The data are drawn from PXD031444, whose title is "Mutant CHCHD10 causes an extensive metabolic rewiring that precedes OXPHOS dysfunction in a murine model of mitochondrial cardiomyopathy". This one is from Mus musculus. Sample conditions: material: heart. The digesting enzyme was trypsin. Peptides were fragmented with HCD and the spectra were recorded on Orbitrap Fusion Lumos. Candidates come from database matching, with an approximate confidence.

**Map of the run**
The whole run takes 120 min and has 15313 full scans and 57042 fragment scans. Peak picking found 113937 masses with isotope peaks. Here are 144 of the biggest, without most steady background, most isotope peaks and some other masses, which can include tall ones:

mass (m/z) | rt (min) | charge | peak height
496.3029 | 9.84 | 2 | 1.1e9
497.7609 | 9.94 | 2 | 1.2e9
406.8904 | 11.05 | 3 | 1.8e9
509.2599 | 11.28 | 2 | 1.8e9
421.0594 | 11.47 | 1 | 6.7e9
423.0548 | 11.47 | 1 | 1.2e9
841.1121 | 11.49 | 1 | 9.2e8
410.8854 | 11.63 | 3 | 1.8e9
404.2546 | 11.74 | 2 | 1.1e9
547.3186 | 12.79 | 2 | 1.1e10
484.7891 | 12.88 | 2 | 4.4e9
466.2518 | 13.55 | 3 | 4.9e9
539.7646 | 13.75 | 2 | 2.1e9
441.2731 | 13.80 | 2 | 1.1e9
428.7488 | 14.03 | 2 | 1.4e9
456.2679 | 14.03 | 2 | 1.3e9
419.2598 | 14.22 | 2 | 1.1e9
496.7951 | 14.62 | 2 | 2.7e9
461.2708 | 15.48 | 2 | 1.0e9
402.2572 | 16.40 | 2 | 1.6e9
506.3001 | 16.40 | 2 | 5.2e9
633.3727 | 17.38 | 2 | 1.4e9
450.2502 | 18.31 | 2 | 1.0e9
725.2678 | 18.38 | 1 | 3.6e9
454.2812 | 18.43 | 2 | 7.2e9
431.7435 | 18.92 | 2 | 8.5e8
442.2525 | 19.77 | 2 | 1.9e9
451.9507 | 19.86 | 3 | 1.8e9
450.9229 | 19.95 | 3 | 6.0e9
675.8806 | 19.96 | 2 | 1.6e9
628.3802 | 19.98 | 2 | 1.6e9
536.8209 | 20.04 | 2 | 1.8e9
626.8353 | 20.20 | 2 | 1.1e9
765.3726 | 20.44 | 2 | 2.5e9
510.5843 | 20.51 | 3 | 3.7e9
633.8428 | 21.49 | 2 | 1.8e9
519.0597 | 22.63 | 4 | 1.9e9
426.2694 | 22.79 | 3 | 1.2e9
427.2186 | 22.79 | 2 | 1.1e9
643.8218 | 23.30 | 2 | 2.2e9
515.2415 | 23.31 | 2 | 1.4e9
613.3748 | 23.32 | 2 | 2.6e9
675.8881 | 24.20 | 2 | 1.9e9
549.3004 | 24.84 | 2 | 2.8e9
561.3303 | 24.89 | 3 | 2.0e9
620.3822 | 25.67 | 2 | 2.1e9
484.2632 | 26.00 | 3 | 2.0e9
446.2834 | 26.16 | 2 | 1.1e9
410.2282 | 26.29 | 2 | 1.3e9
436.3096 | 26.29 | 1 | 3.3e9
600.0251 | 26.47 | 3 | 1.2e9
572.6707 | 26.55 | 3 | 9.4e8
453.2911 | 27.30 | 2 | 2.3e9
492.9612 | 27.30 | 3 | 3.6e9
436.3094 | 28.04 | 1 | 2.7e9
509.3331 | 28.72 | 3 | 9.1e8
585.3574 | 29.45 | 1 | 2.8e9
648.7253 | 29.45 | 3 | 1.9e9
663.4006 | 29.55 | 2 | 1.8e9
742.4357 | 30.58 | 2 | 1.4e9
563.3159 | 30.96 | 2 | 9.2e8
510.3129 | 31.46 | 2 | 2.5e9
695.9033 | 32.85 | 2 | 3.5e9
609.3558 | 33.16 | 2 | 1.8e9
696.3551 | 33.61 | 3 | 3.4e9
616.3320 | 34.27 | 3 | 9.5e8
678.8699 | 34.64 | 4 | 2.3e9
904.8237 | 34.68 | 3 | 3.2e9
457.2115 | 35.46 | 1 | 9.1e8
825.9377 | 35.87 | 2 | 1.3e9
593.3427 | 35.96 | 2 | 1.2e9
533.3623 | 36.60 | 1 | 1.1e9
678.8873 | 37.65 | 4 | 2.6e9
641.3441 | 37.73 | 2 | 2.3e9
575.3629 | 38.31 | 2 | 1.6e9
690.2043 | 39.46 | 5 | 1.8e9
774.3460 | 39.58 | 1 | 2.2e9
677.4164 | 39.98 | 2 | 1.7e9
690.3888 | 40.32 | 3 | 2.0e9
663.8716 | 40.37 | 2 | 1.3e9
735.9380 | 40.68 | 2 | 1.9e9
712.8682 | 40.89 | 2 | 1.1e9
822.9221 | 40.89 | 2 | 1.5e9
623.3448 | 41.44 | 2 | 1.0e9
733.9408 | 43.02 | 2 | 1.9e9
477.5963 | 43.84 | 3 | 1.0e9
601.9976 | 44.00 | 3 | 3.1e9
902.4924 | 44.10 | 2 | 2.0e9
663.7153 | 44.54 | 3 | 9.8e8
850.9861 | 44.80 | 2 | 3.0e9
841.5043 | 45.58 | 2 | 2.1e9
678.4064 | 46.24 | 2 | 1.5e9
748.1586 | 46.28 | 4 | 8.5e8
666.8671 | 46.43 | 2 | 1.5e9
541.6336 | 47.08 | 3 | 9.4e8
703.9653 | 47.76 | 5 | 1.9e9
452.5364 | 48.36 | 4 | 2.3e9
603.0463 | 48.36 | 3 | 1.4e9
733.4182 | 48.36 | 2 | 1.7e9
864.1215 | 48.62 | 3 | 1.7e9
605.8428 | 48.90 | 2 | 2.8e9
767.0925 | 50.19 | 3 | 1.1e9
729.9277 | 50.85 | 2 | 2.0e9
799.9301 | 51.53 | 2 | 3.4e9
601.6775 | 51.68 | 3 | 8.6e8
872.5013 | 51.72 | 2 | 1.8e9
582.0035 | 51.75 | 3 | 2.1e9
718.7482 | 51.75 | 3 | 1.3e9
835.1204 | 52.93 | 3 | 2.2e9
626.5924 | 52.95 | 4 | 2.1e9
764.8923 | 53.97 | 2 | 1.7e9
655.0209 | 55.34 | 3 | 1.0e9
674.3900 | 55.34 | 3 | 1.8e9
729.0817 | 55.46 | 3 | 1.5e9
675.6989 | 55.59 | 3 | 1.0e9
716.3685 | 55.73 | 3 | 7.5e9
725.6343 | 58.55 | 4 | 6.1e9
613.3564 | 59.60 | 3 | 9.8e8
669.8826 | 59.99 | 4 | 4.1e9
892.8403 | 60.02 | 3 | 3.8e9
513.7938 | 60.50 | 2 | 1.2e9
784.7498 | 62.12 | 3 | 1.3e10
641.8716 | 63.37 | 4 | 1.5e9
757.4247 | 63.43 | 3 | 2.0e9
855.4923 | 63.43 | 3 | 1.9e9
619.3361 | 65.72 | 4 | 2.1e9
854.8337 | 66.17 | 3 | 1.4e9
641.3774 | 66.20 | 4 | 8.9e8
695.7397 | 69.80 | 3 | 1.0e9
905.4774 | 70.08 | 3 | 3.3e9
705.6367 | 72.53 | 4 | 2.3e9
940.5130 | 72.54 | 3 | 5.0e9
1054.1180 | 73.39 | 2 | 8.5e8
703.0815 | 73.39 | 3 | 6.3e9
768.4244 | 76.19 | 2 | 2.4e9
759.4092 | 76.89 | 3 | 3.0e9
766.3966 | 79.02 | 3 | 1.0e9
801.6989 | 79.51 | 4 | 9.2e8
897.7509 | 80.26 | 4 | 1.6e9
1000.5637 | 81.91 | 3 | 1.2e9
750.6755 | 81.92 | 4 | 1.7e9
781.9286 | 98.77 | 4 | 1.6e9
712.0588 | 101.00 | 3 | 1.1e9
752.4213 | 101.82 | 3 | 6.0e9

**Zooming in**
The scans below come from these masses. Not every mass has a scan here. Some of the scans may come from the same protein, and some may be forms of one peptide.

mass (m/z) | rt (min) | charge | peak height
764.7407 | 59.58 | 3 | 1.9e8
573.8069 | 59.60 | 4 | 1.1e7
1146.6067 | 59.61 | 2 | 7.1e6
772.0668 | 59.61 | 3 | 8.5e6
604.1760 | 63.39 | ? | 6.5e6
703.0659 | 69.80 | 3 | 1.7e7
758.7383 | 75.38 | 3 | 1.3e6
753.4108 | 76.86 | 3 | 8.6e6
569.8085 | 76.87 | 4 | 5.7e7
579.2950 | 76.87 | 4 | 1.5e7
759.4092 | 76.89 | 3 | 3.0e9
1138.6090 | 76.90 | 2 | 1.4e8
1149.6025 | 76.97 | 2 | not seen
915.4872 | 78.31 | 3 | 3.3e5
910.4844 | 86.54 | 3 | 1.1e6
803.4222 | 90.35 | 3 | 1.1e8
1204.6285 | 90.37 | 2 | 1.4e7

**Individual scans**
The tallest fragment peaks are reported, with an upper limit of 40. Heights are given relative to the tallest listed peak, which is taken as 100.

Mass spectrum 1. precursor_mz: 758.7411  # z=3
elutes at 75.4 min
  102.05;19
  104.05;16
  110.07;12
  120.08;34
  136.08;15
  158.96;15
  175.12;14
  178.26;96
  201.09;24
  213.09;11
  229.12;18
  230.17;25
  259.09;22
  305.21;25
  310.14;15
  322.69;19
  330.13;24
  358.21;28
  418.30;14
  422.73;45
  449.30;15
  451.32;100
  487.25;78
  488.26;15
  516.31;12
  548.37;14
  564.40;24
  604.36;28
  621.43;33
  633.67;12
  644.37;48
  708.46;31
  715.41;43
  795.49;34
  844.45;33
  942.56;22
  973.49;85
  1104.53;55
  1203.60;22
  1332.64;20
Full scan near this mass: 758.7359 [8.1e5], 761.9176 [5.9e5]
Peptide candidates: {"(tmtpro)-NVQAE(-h2o)EM(ox)VEFSSGLK(tmtpro)": "40%", "(tmtpro)-NVQAEE(-h2o)M(ox)VEFSSGLK(tmtpro)": "40%"}
These differ only in where the modification sits.
Protein: ATP synthase F(1) complex subunit alpha, mitochondrial (Atp5f1a, Q03265)
Fragment ions, assuming the first:
* 451.32 = y(1)
* 564.40 = y(2)
* 621.43 = y(3)
* 708.46 = y(4)
* 795.49 = y(5)
* 942.56 = y(6)
* 1104.53 = b(7)
* 1203.60 = b(8)
* 1332.64 = b(9)
* 102.05 = E immonium
* 104.05 = M immonium
* 120.08 = F immonium
* 305.21 = tag ion

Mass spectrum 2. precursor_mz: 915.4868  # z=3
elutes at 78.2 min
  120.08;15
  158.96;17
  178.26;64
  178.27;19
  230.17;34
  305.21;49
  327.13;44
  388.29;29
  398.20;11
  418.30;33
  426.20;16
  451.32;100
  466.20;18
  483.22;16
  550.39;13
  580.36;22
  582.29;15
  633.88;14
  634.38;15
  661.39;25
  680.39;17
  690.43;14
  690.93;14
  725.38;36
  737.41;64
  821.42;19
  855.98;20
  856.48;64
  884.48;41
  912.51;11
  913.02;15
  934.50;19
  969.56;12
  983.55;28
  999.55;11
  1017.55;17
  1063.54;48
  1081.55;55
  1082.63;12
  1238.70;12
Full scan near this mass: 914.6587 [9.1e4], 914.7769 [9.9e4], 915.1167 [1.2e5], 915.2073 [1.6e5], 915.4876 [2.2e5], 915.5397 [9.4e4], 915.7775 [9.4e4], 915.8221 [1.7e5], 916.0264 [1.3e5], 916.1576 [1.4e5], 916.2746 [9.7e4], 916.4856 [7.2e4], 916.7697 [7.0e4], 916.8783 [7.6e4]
Peptide candidates: {"(tmtpro)-GM(diox)SLNLEPDNVGVVVFGNDK(tmtpro)": "40%"}
Protein: ATP synthase F(1) complex subunit alpha, mitochondrial (Atp5f1a, Q03265), if the peptide is right
Fragment ions:
* 451.32 = y(1)
* 680.39 = y(3)
* 737.41 = y(4)
* 884.48 = y(5)
* 983.55 = y(6)
* 1082.63 = y(7)
* 1238.70 = y(9)
* 725.38 = b(4)
* 1081.55 = b(7)
* 821.42 = b(5)-H2O
* 934.50 = b(6)-H2O
* 1063.54 = b(7)-H2O
* 327.13 = int PDN
* 426.20 = int PDNV
* 483.22 = int PDNVG
* 582.29 = int PDNVGV
* 120.08 = F immonium
* 305.21 = tag ion

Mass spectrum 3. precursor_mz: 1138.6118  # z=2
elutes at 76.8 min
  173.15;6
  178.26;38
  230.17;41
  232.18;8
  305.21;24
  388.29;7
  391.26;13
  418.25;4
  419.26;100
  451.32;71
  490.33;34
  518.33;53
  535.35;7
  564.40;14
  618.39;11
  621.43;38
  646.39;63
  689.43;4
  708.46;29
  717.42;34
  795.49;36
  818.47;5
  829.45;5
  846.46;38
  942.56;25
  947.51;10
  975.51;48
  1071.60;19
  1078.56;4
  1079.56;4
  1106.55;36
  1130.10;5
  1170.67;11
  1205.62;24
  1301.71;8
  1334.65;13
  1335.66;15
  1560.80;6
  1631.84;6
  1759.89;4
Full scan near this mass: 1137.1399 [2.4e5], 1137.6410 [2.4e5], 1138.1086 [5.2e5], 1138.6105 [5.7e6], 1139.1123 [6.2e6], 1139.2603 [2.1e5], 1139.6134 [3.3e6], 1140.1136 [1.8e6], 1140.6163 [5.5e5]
Peptide candidates: {"(tmtpro)-NVQAEEMVEFSSGLK(tmtpro)": "99%"}
Protein: ATP synthase F(1) complex subunit alpha, mitochondrial (Atp5f1a, Q03265)
Fragment ions:
* 451.32 = y(1)
* 564.40 = y(2)
* 621.43 = y(3)
* 708.46 = y(4)
* 795.49 = y(5)
* 942.56 = y(6)
* 1071.60 = y(7)
* 1170.67 = y(8)
* 1301.71 = y(9)
* 419.26 = b(1)
* 518.33 = b(2)
* 646.39 = b(3)
* 717.42 = b(4)
* 846.46 = b(5)
* 975.51 = b(6)
* 1106.55 = b(7)
* 1205.62 = b(8)
* 1334.65 = b(9)
* 829.45 = b(5)-NH3
* 391.26 = a(1)
* 490.33 = a(2)
* 618.39 = a(3)
* 689.43 = a(4)
* 818.47 = a(5)
* 947.51 = a(6)
* 1078.56 = a(7)
* 1130.10 = prec-NH3++
* 305.21 = tag ion
* 1079.56 = a(7) M+1
* 1335.66 = b(9) M+1

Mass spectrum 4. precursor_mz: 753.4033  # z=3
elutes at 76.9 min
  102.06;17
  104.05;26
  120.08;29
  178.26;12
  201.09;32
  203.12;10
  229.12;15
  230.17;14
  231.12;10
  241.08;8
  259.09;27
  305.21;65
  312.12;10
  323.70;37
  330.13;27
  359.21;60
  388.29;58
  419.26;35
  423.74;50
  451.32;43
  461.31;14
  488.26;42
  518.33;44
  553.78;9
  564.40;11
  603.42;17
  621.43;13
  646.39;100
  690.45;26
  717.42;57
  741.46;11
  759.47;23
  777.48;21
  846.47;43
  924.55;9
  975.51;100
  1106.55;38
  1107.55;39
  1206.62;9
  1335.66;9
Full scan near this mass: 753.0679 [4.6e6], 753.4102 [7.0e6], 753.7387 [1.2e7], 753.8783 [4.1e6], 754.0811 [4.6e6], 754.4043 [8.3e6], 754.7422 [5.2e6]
Against scan 3, the neutral mass is about 18.02 Da lighter. Recurring here: scan 3's b(3), b(4), b(5), b(6), b(7), y(1), y(2) and y(3). Moved by the same mass: scan 3's y(4) to 690.45, y(5) to 777.48, y(6) to 924.55.
Peptide candidates: {"(tmtpro)-NVQAEEMVEFSS(-h2o)GLK(tmtpro)": "85%", "(tmtpro)-NVQAEEMVEFS(-h2o)SGLK(tmtpro)": "5%"}
These differ only in where the modification sits.
Protein: ATP synthase F(1) complex subunit alpha, mitochondrial (Atp5f1a, Q03265)
Fragment ions, assuming the first:
* 451.32 = y(1)
* 564.40 = y(2)
* 621.43 = y(3)
* 690.45 = y(4)
* 777.48 = y(5)
* 924.55 = y(6)
* 419.26 = b(1)
* 518.33 = b(2)
* 646.39 = b(3)
* 717.42 = b(4)
* 846.47 = b(5)
* 975.51 = b(6)
* 1106.55 = b(7)
* 603.42 = y(3)-H2O
* 759.47 = y(5)-H2O
* 201.09 = int AE
* 203.12 = int MV-CO
* 229.12 = int VE
* 231.12 = int MV
* 241.08 = int EE-H2O
* 259.09 = int EE
* 312.12 = int AEE-H2O
* 330.13 = int AEE
* 102.06 = E immonium
* 104.05 = M immonium
* 120.08 = F immonium
* 305.21 = tag ion
* 1107.55 = b(7) M+1

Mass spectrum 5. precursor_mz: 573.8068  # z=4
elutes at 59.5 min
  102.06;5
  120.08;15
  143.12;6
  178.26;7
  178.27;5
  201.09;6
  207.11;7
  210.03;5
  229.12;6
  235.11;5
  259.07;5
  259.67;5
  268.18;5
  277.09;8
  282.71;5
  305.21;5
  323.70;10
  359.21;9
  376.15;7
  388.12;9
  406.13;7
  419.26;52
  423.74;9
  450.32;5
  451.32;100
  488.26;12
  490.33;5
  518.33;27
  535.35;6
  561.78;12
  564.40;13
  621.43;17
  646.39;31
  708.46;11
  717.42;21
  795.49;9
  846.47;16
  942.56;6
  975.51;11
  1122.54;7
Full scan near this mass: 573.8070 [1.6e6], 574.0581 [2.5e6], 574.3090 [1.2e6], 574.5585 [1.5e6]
Compared with scan 3, the neutral mass is about 15.99 Da heavier. The peaks in common include that scan's b(5), b(6), y(1), y(2), y(3), y(4), y(5) and y(6). Shifted by that mass: scan 3's b(7) to 1122.54.
Peptide candidates: {"(tmtpro)-NVQAEEM(ox)VEFSSGLK(tmtpro)": "99%"}
Protein: ATP synthase F(1) complex subunit alpha, mitochondrial (Atp5f1a, Q03265)
Fragment ions:
* 451.32 = y(1)
* 564.40 = y(2)
* 282.71 = y(2)++
* 621.43 = y(3)
* 708.46 = y(4)
* 795.49 = y(5)
* 942.56 = y(6)
* 419.26 = b(1)
* 518.33 = b(2)
* 646.39 = b(3)
* 717.42 = b(4)
* 846.47 = b(5)
* 975.51 = b(6)
* 1122.54 = b(7)
* 490.33 = a(2)
* 201.09 = int AE
* 207.11 = int FS-CO
* 229.12 = int VE
* 235.11 = int FS
* 259.07 = int EM(ox)-H2O
* 277.09 = int EM(ox)
* 376.15 = int EM(ox)V
* 388.12 = int EEM(ox)-H2O
* 406.13 = int EEM(ox)
* 102.06 = E immonium
* 120.08 = F immonium
* 305.21 = tag ion

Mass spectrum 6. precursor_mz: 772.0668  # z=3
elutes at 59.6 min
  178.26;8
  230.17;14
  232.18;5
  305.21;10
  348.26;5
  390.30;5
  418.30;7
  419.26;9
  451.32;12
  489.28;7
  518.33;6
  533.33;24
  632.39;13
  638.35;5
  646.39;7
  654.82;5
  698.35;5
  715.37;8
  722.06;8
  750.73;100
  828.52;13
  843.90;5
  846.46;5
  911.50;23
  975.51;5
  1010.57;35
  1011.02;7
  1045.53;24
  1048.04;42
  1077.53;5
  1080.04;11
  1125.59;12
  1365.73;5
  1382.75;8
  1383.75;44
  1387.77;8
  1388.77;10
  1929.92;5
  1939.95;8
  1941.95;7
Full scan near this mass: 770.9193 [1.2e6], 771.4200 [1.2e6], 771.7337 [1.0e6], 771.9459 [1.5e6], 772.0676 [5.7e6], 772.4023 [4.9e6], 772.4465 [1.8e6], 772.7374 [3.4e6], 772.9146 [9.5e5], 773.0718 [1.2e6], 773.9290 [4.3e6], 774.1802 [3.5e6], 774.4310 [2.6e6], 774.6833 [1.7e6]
Peptide candidates: {"(tmtpro)-NVQAEEM(ox)VEFSSGLK(tmtpro) and a sodium ion in place of a proton (+21.982 Da), position not fixed by the fragments": "40%"}
Protein: ATP synthase F(1) complex subunit alpha, mitochondrial (Atp5f1a, Q03265), if the peptide is right
Fragment ions:
* 451.32 = y(1)
* 419.26 = b(1)
* 518.33 = b(2)
* 646.39 = b(3)
* 846.46 = b(5)
* 975.51 = b(6)
* 750.73 = prec-CH4SO+++
* 305.21 = tag ion

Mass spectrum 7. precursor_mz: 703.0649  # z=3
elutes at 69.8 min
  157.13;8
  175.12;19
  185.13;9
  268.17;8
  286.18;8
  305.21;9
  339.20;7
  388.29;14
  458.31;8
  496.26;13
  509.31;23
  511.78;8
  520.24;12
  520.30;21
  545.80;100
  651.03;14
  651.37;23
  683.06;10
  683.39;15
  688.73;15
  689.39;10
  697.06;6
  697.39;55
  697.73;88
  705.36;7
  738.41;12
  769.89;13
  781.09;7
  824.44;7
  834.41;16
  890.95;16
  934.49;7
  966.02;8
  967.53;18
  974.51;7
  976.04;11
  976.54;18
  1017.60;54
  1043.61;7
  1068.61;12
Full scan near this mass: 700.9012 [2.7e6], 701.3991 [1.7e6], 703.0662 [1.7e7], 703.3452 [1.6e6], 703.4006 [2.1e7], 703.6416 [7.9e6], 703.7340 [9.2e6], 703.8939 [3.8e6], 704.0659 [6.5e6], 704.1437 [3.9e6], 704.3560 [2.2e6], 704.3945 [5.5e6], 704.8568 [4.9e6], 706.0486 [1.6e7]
Peptide candidates: {"(tmtpro)-RTGAIVDVPVGEELLGR plus a sodium ion in place of a proton (+21.982 Da), site not determined": "25%"}
Protein: ATP synthase F(1) complex subunit alpha, mitochondrial (Atp5f1a, Q03265), if the peptide is right
Fragment ions:
* 175.12 = y(1)
* 458.31 = y(4)
* 496.26 = y(9)++
* 545.80 = y(10)++
* 1017.60 = b(7)
* 509.31 = b(7)++
* 697.06 = prec-H2O+++
* 697.39 = prec-NH3+++
* 305.21 = tag ion
* 697.73 = prec-NH3+++ M+1

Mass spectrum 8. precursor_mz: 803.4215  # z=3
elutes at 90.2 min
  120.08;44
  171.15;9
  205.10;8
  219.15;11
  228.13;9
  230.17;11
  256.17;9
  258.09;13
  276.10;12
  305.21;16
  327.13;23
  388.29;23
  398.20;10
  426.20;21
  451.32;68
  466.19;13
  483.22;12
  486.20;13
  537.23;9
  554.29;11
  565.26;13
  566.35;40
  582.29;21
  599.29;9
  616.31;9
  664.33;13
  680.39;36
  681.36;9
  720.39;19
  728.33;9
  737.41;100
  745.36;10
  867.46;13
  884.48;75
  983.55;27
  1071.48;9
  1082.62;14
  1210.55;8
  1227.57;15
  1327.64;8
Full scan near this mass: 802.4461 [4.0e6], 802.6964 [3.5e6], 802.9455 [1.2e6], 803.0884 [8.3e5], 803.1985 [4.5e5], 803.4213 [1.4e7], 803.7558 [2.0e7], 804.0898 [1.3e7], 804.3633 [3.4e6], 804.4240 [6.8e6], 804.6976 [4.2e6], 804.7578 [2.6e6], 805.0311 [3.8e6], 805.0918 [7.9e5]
Peptide candidates: {"GMSLNLEPDNVGVVVFGNDK(tmtpro)": "99%"}
Protein: ATP synthase F(1) complex subunit alpha, mitochondrial (Atp5f1a, Q03265)
Fragment ions:
* 451.32 = y(1)
* 566.35 = y(2)
* 680.39 = y(3)
* 737.41 = y(4)
* 884.48 = y(5)
* 983.55 = y(6)
* 1082.62 = y(7)
* 276.10 = b(3)
* 616.31 = b(6)
* 745.36 = b(7)
* 1071.48 = b(10)
* 1227.57 = b(12)
* 720.39 = y(4)-NH3
* 867.46 = y(5)-NH3
* 258.09 = b(3)-H2O
* 486.20 = b(5)-NH3
* 599.29 = b(6)-NH3
* 728.33 = b(7)-NH3
* 1210.55 = b(12)-NH3
* 205.10 = int FG
* 228.13 = int LN
* 256.17 = int VGV
* 327.13 = int PDN
* 426.20 = int PDNV
* 483.22 = int PDNVG
* 582.29 = int PDNVGV
* 120.08 = F immonium
* 305.21 = tag ion

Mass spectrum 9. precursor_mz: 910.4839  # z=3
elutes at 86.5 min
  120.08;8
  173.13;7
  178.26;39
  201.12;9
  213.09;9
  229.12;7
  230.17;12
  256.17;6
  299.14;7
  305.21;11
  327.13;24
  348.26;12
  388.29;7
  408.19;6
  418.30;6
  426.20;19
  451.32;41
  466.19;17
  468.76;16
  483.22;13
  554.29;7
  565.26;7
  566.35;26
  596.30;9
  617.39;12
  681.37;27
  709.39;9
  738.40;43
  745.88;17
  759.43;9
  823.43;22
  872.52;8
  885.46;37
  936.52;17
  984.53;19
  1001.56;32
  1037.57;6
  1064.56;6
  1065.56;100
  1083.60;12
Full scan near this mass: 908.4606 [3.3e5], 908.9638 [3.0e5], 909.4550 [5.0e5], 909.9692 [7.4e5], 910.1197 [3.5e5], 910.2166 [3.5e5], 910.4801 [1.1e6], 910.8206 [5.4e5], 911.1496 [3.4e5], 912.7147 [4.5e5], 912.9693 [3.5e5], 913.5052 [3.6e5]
Peptide candidates: {"(tmtpro)-GM(ox)SLNLEPDNVGVVVFGN(deam)DK(tmtpro)": "99%"}
Protein: ATP synthase F(1) complex subunit alpha, mitochondrial (Atp5f1a, Q03265)
Fragment ions:
* 451.32 = y(1)
* 566.35 = y(2)
* 681.37 = y(3)
* 738.40 = y(4)
* 885.46 = y(5)
* 984.53 = y(6)
* 1083.60 = y(7)
* 596.30 = b(3)
* 709.39 = b(4)
* 823.43 = b(5)
* 936.52 = b(6)
* 1065.56 = b(7)
* 759.43 = b(5)-CH4SO
* 872.52 = b(6)-CH4SO
* 1001.56 = b(7)-CH4SO
* 1037.57 = a(7)
* 173.13 = int SL-CO
* 201.12 = int SL
* 213.09 = int PD
* 256.17 = int VGV
* 327.13 = int PDN
* 426.20 = int PDNV
* 483.22 = int PDNVG
* 120.08 = F immonium
* 305.21 = tag ion

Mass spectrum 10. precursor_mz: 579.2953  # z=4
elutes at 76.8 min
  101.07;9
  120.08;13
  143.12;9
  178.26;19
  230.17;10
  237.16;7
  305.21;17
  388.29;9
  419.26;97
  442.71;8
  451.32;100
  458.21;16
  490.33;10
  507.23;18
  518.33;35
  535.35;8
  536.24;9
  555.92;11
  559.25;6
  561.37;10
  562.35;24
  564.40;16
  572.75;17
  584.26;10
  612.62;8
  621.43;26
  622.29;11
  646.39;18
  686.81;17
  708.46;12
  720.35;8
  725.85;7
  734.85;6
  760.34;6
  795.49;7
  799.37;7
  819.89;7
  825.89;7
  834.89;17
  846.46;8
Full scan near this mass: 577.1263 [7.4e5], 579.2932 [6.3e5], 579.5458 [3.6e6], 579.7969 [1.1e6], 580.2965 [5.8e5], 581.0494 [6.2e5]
Peptide candidates: unidentified

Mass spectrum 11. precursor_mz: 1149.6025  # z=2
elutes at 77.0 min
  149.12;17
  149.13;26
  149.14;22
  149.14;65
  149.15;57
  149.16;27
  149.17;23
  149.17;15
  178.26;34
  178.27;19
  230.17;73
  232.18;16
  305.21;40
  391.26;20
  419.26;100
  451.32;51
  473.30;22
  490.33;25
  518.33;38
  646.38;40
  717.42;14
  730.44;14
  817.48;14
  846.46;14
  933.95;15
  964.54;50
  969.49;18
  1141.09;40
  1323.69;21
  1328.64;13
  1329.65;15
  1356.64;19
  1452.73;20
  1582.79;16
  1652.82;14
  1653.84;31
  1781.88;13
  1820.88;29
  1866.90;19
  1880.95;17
Peptide candidates: no confident match

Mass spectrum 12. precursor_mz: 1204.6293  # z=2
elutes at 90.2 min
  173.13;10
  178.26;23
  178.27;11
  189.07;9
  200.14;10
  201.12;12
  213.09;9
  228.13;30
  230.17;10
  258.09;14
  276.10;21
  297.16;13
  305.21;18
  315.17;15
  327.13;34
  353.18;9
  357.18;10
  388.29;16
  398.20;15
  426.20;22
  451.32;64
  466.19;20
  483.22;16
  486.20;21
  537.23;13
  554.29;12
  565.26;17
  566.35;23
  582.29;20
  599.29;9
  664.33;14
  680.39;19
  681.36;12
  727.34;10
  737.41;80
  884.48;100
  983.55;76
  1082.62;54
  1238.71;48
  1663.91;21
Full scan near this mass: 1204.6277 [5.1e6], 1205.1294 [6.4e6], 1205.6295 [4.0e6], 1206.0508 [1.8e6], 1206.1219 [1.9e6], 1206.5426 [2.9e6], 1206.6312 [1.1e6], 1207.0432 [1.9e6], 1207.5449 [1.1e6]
The same neutral mass as scan 8, at another charge and at about the same time. The peaks in common include scan 8's b(3), y(1), y(2), y(3), y(4), y(5), y(6) and y(7).
Peptide candidates: {"GMSLNLEPDNVGVVVFGNDK(tmtpro)": "99%"}
Protein: ATP synthase F(1) complex subunit alpha, mitochondrial (Atp5f1a, Q03265)
Fragment ions:
* 451.32 = y(1)
* 566.35 = y(2)
* 680.39 = y(3)
* 737.41 = y(4)
* 884.48 = y(5)
* 983.55 = y(6)
* 1082.62 = y(7)
* 1238.71 = y(9)
* 1663.91 = y(13)
* 189.07 = b(2)
* 276.10 = b(3)
* 258.09 = b(3)-H2O
* 486.20 = b(5)-NH3
* 599.29 = b(6)-NH3
* 727.34 = b(7)-H2O
* 173.13 = int SL-CO
* 200.14 = int LN-CO
* 201.12 = int SL
* 213.09 = int PD
* 228.13 = int LN
* 297.16 = int SLN-H2O
* 315.17 = int SLN
* 327.13 = int PDN
* 357.18 = int NLE
* 426.20 = int PDNV
* 483.22 = int PDNVG
* 582.29 = int PDNVGV
* 305.21 = tag ion

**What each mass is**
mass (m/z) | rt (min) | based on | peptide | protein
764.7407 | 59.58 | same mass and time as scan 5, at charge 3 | (tmtpro)-NVQAEEM(ox)VEFSSGLK(tmtpro) | Atp5f1a
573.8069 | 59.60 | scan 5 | (tmtpro)-NVQAEEM(ox)VEFSSGLK(tmtpro) | Atp5f1a
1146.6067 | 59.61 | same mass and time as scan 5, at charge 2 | (tmtpro)-NVQAEEM(ox)VEFSSGLK(tmtpro) | Atp5f1a
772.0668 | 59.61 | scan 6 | (tmtpro)-NVQAEEM(ox)VEFSSGLK(tmtpro) and a sodium ion in place of a proton (+21.982 Da), position not fixed by the fragments (only a guess) | Atp5f1a, if the peptide is right
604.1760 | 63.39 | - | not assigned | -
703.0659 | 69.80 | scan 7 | (tmtpro)-RTGAIVDVPVGEELLGR with a sodium ion in place of a proton (+21.982 Da) (unlocalised) (only a guess) | Atp5f1a, if the peptide is right
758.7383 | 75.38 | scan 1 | (tmtpro)-NVQAE(-h2o)EM(ox)VEFSSGLK(tmtpro) (site uncertain) | Atp5f1a
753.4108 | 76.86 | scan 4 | (tmtpro)-NVQAEEMVEFSS(-h2o)GLK(tmtpro) (site uncertain) | Atp5f1a
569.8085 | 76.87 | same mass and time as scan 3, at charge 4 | (tmtpro)-NVQAEEMVEFSSGLK(tmtpro) | Atp5f1a
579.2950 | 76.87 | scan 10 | not assigned | -
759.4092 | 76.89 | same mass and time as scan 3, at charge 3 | (tmtpro)-NVQAEEMVEFSSGLK(tmtpro) | Atp5f1a
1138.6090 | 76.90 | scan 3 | (tmtpro)-NVQAEEMVEFSSGLK(tmtpro) | Atp5f1a
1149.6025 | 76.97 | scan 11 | not assigned | -
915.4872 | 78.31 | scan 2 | (tmtpro)-GM(diox)SLNLEPDNVGVVVFGNDK(tmtpro) (only a guess) | Atp5f1a, if the peptide is right
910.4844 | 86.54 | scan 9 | (tmtpro)-GM(ox)SLNLEPDNVGVVVFGN(deam)DK(tmtpro) | Atp5f1a
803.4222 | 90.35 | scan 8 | GMSLNLEPDNVGVVVFGNDK(tmtpro) | Atp5f1a
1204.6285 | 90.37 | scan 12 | GMSLNLEPDNVGVVVFGNDK(tmtpro) | Atp5f1a

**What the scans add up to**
- Scans 1, 3, 4, 5, 8, 9 and 12: 2 peptides of ATP synthase F(1) complex subunit alpha, mitochondrial (Atp5f1a, Q03265). These scans cover residues 89-123 of its 553 residues. Scans 2, 6 and 7 may belong here too.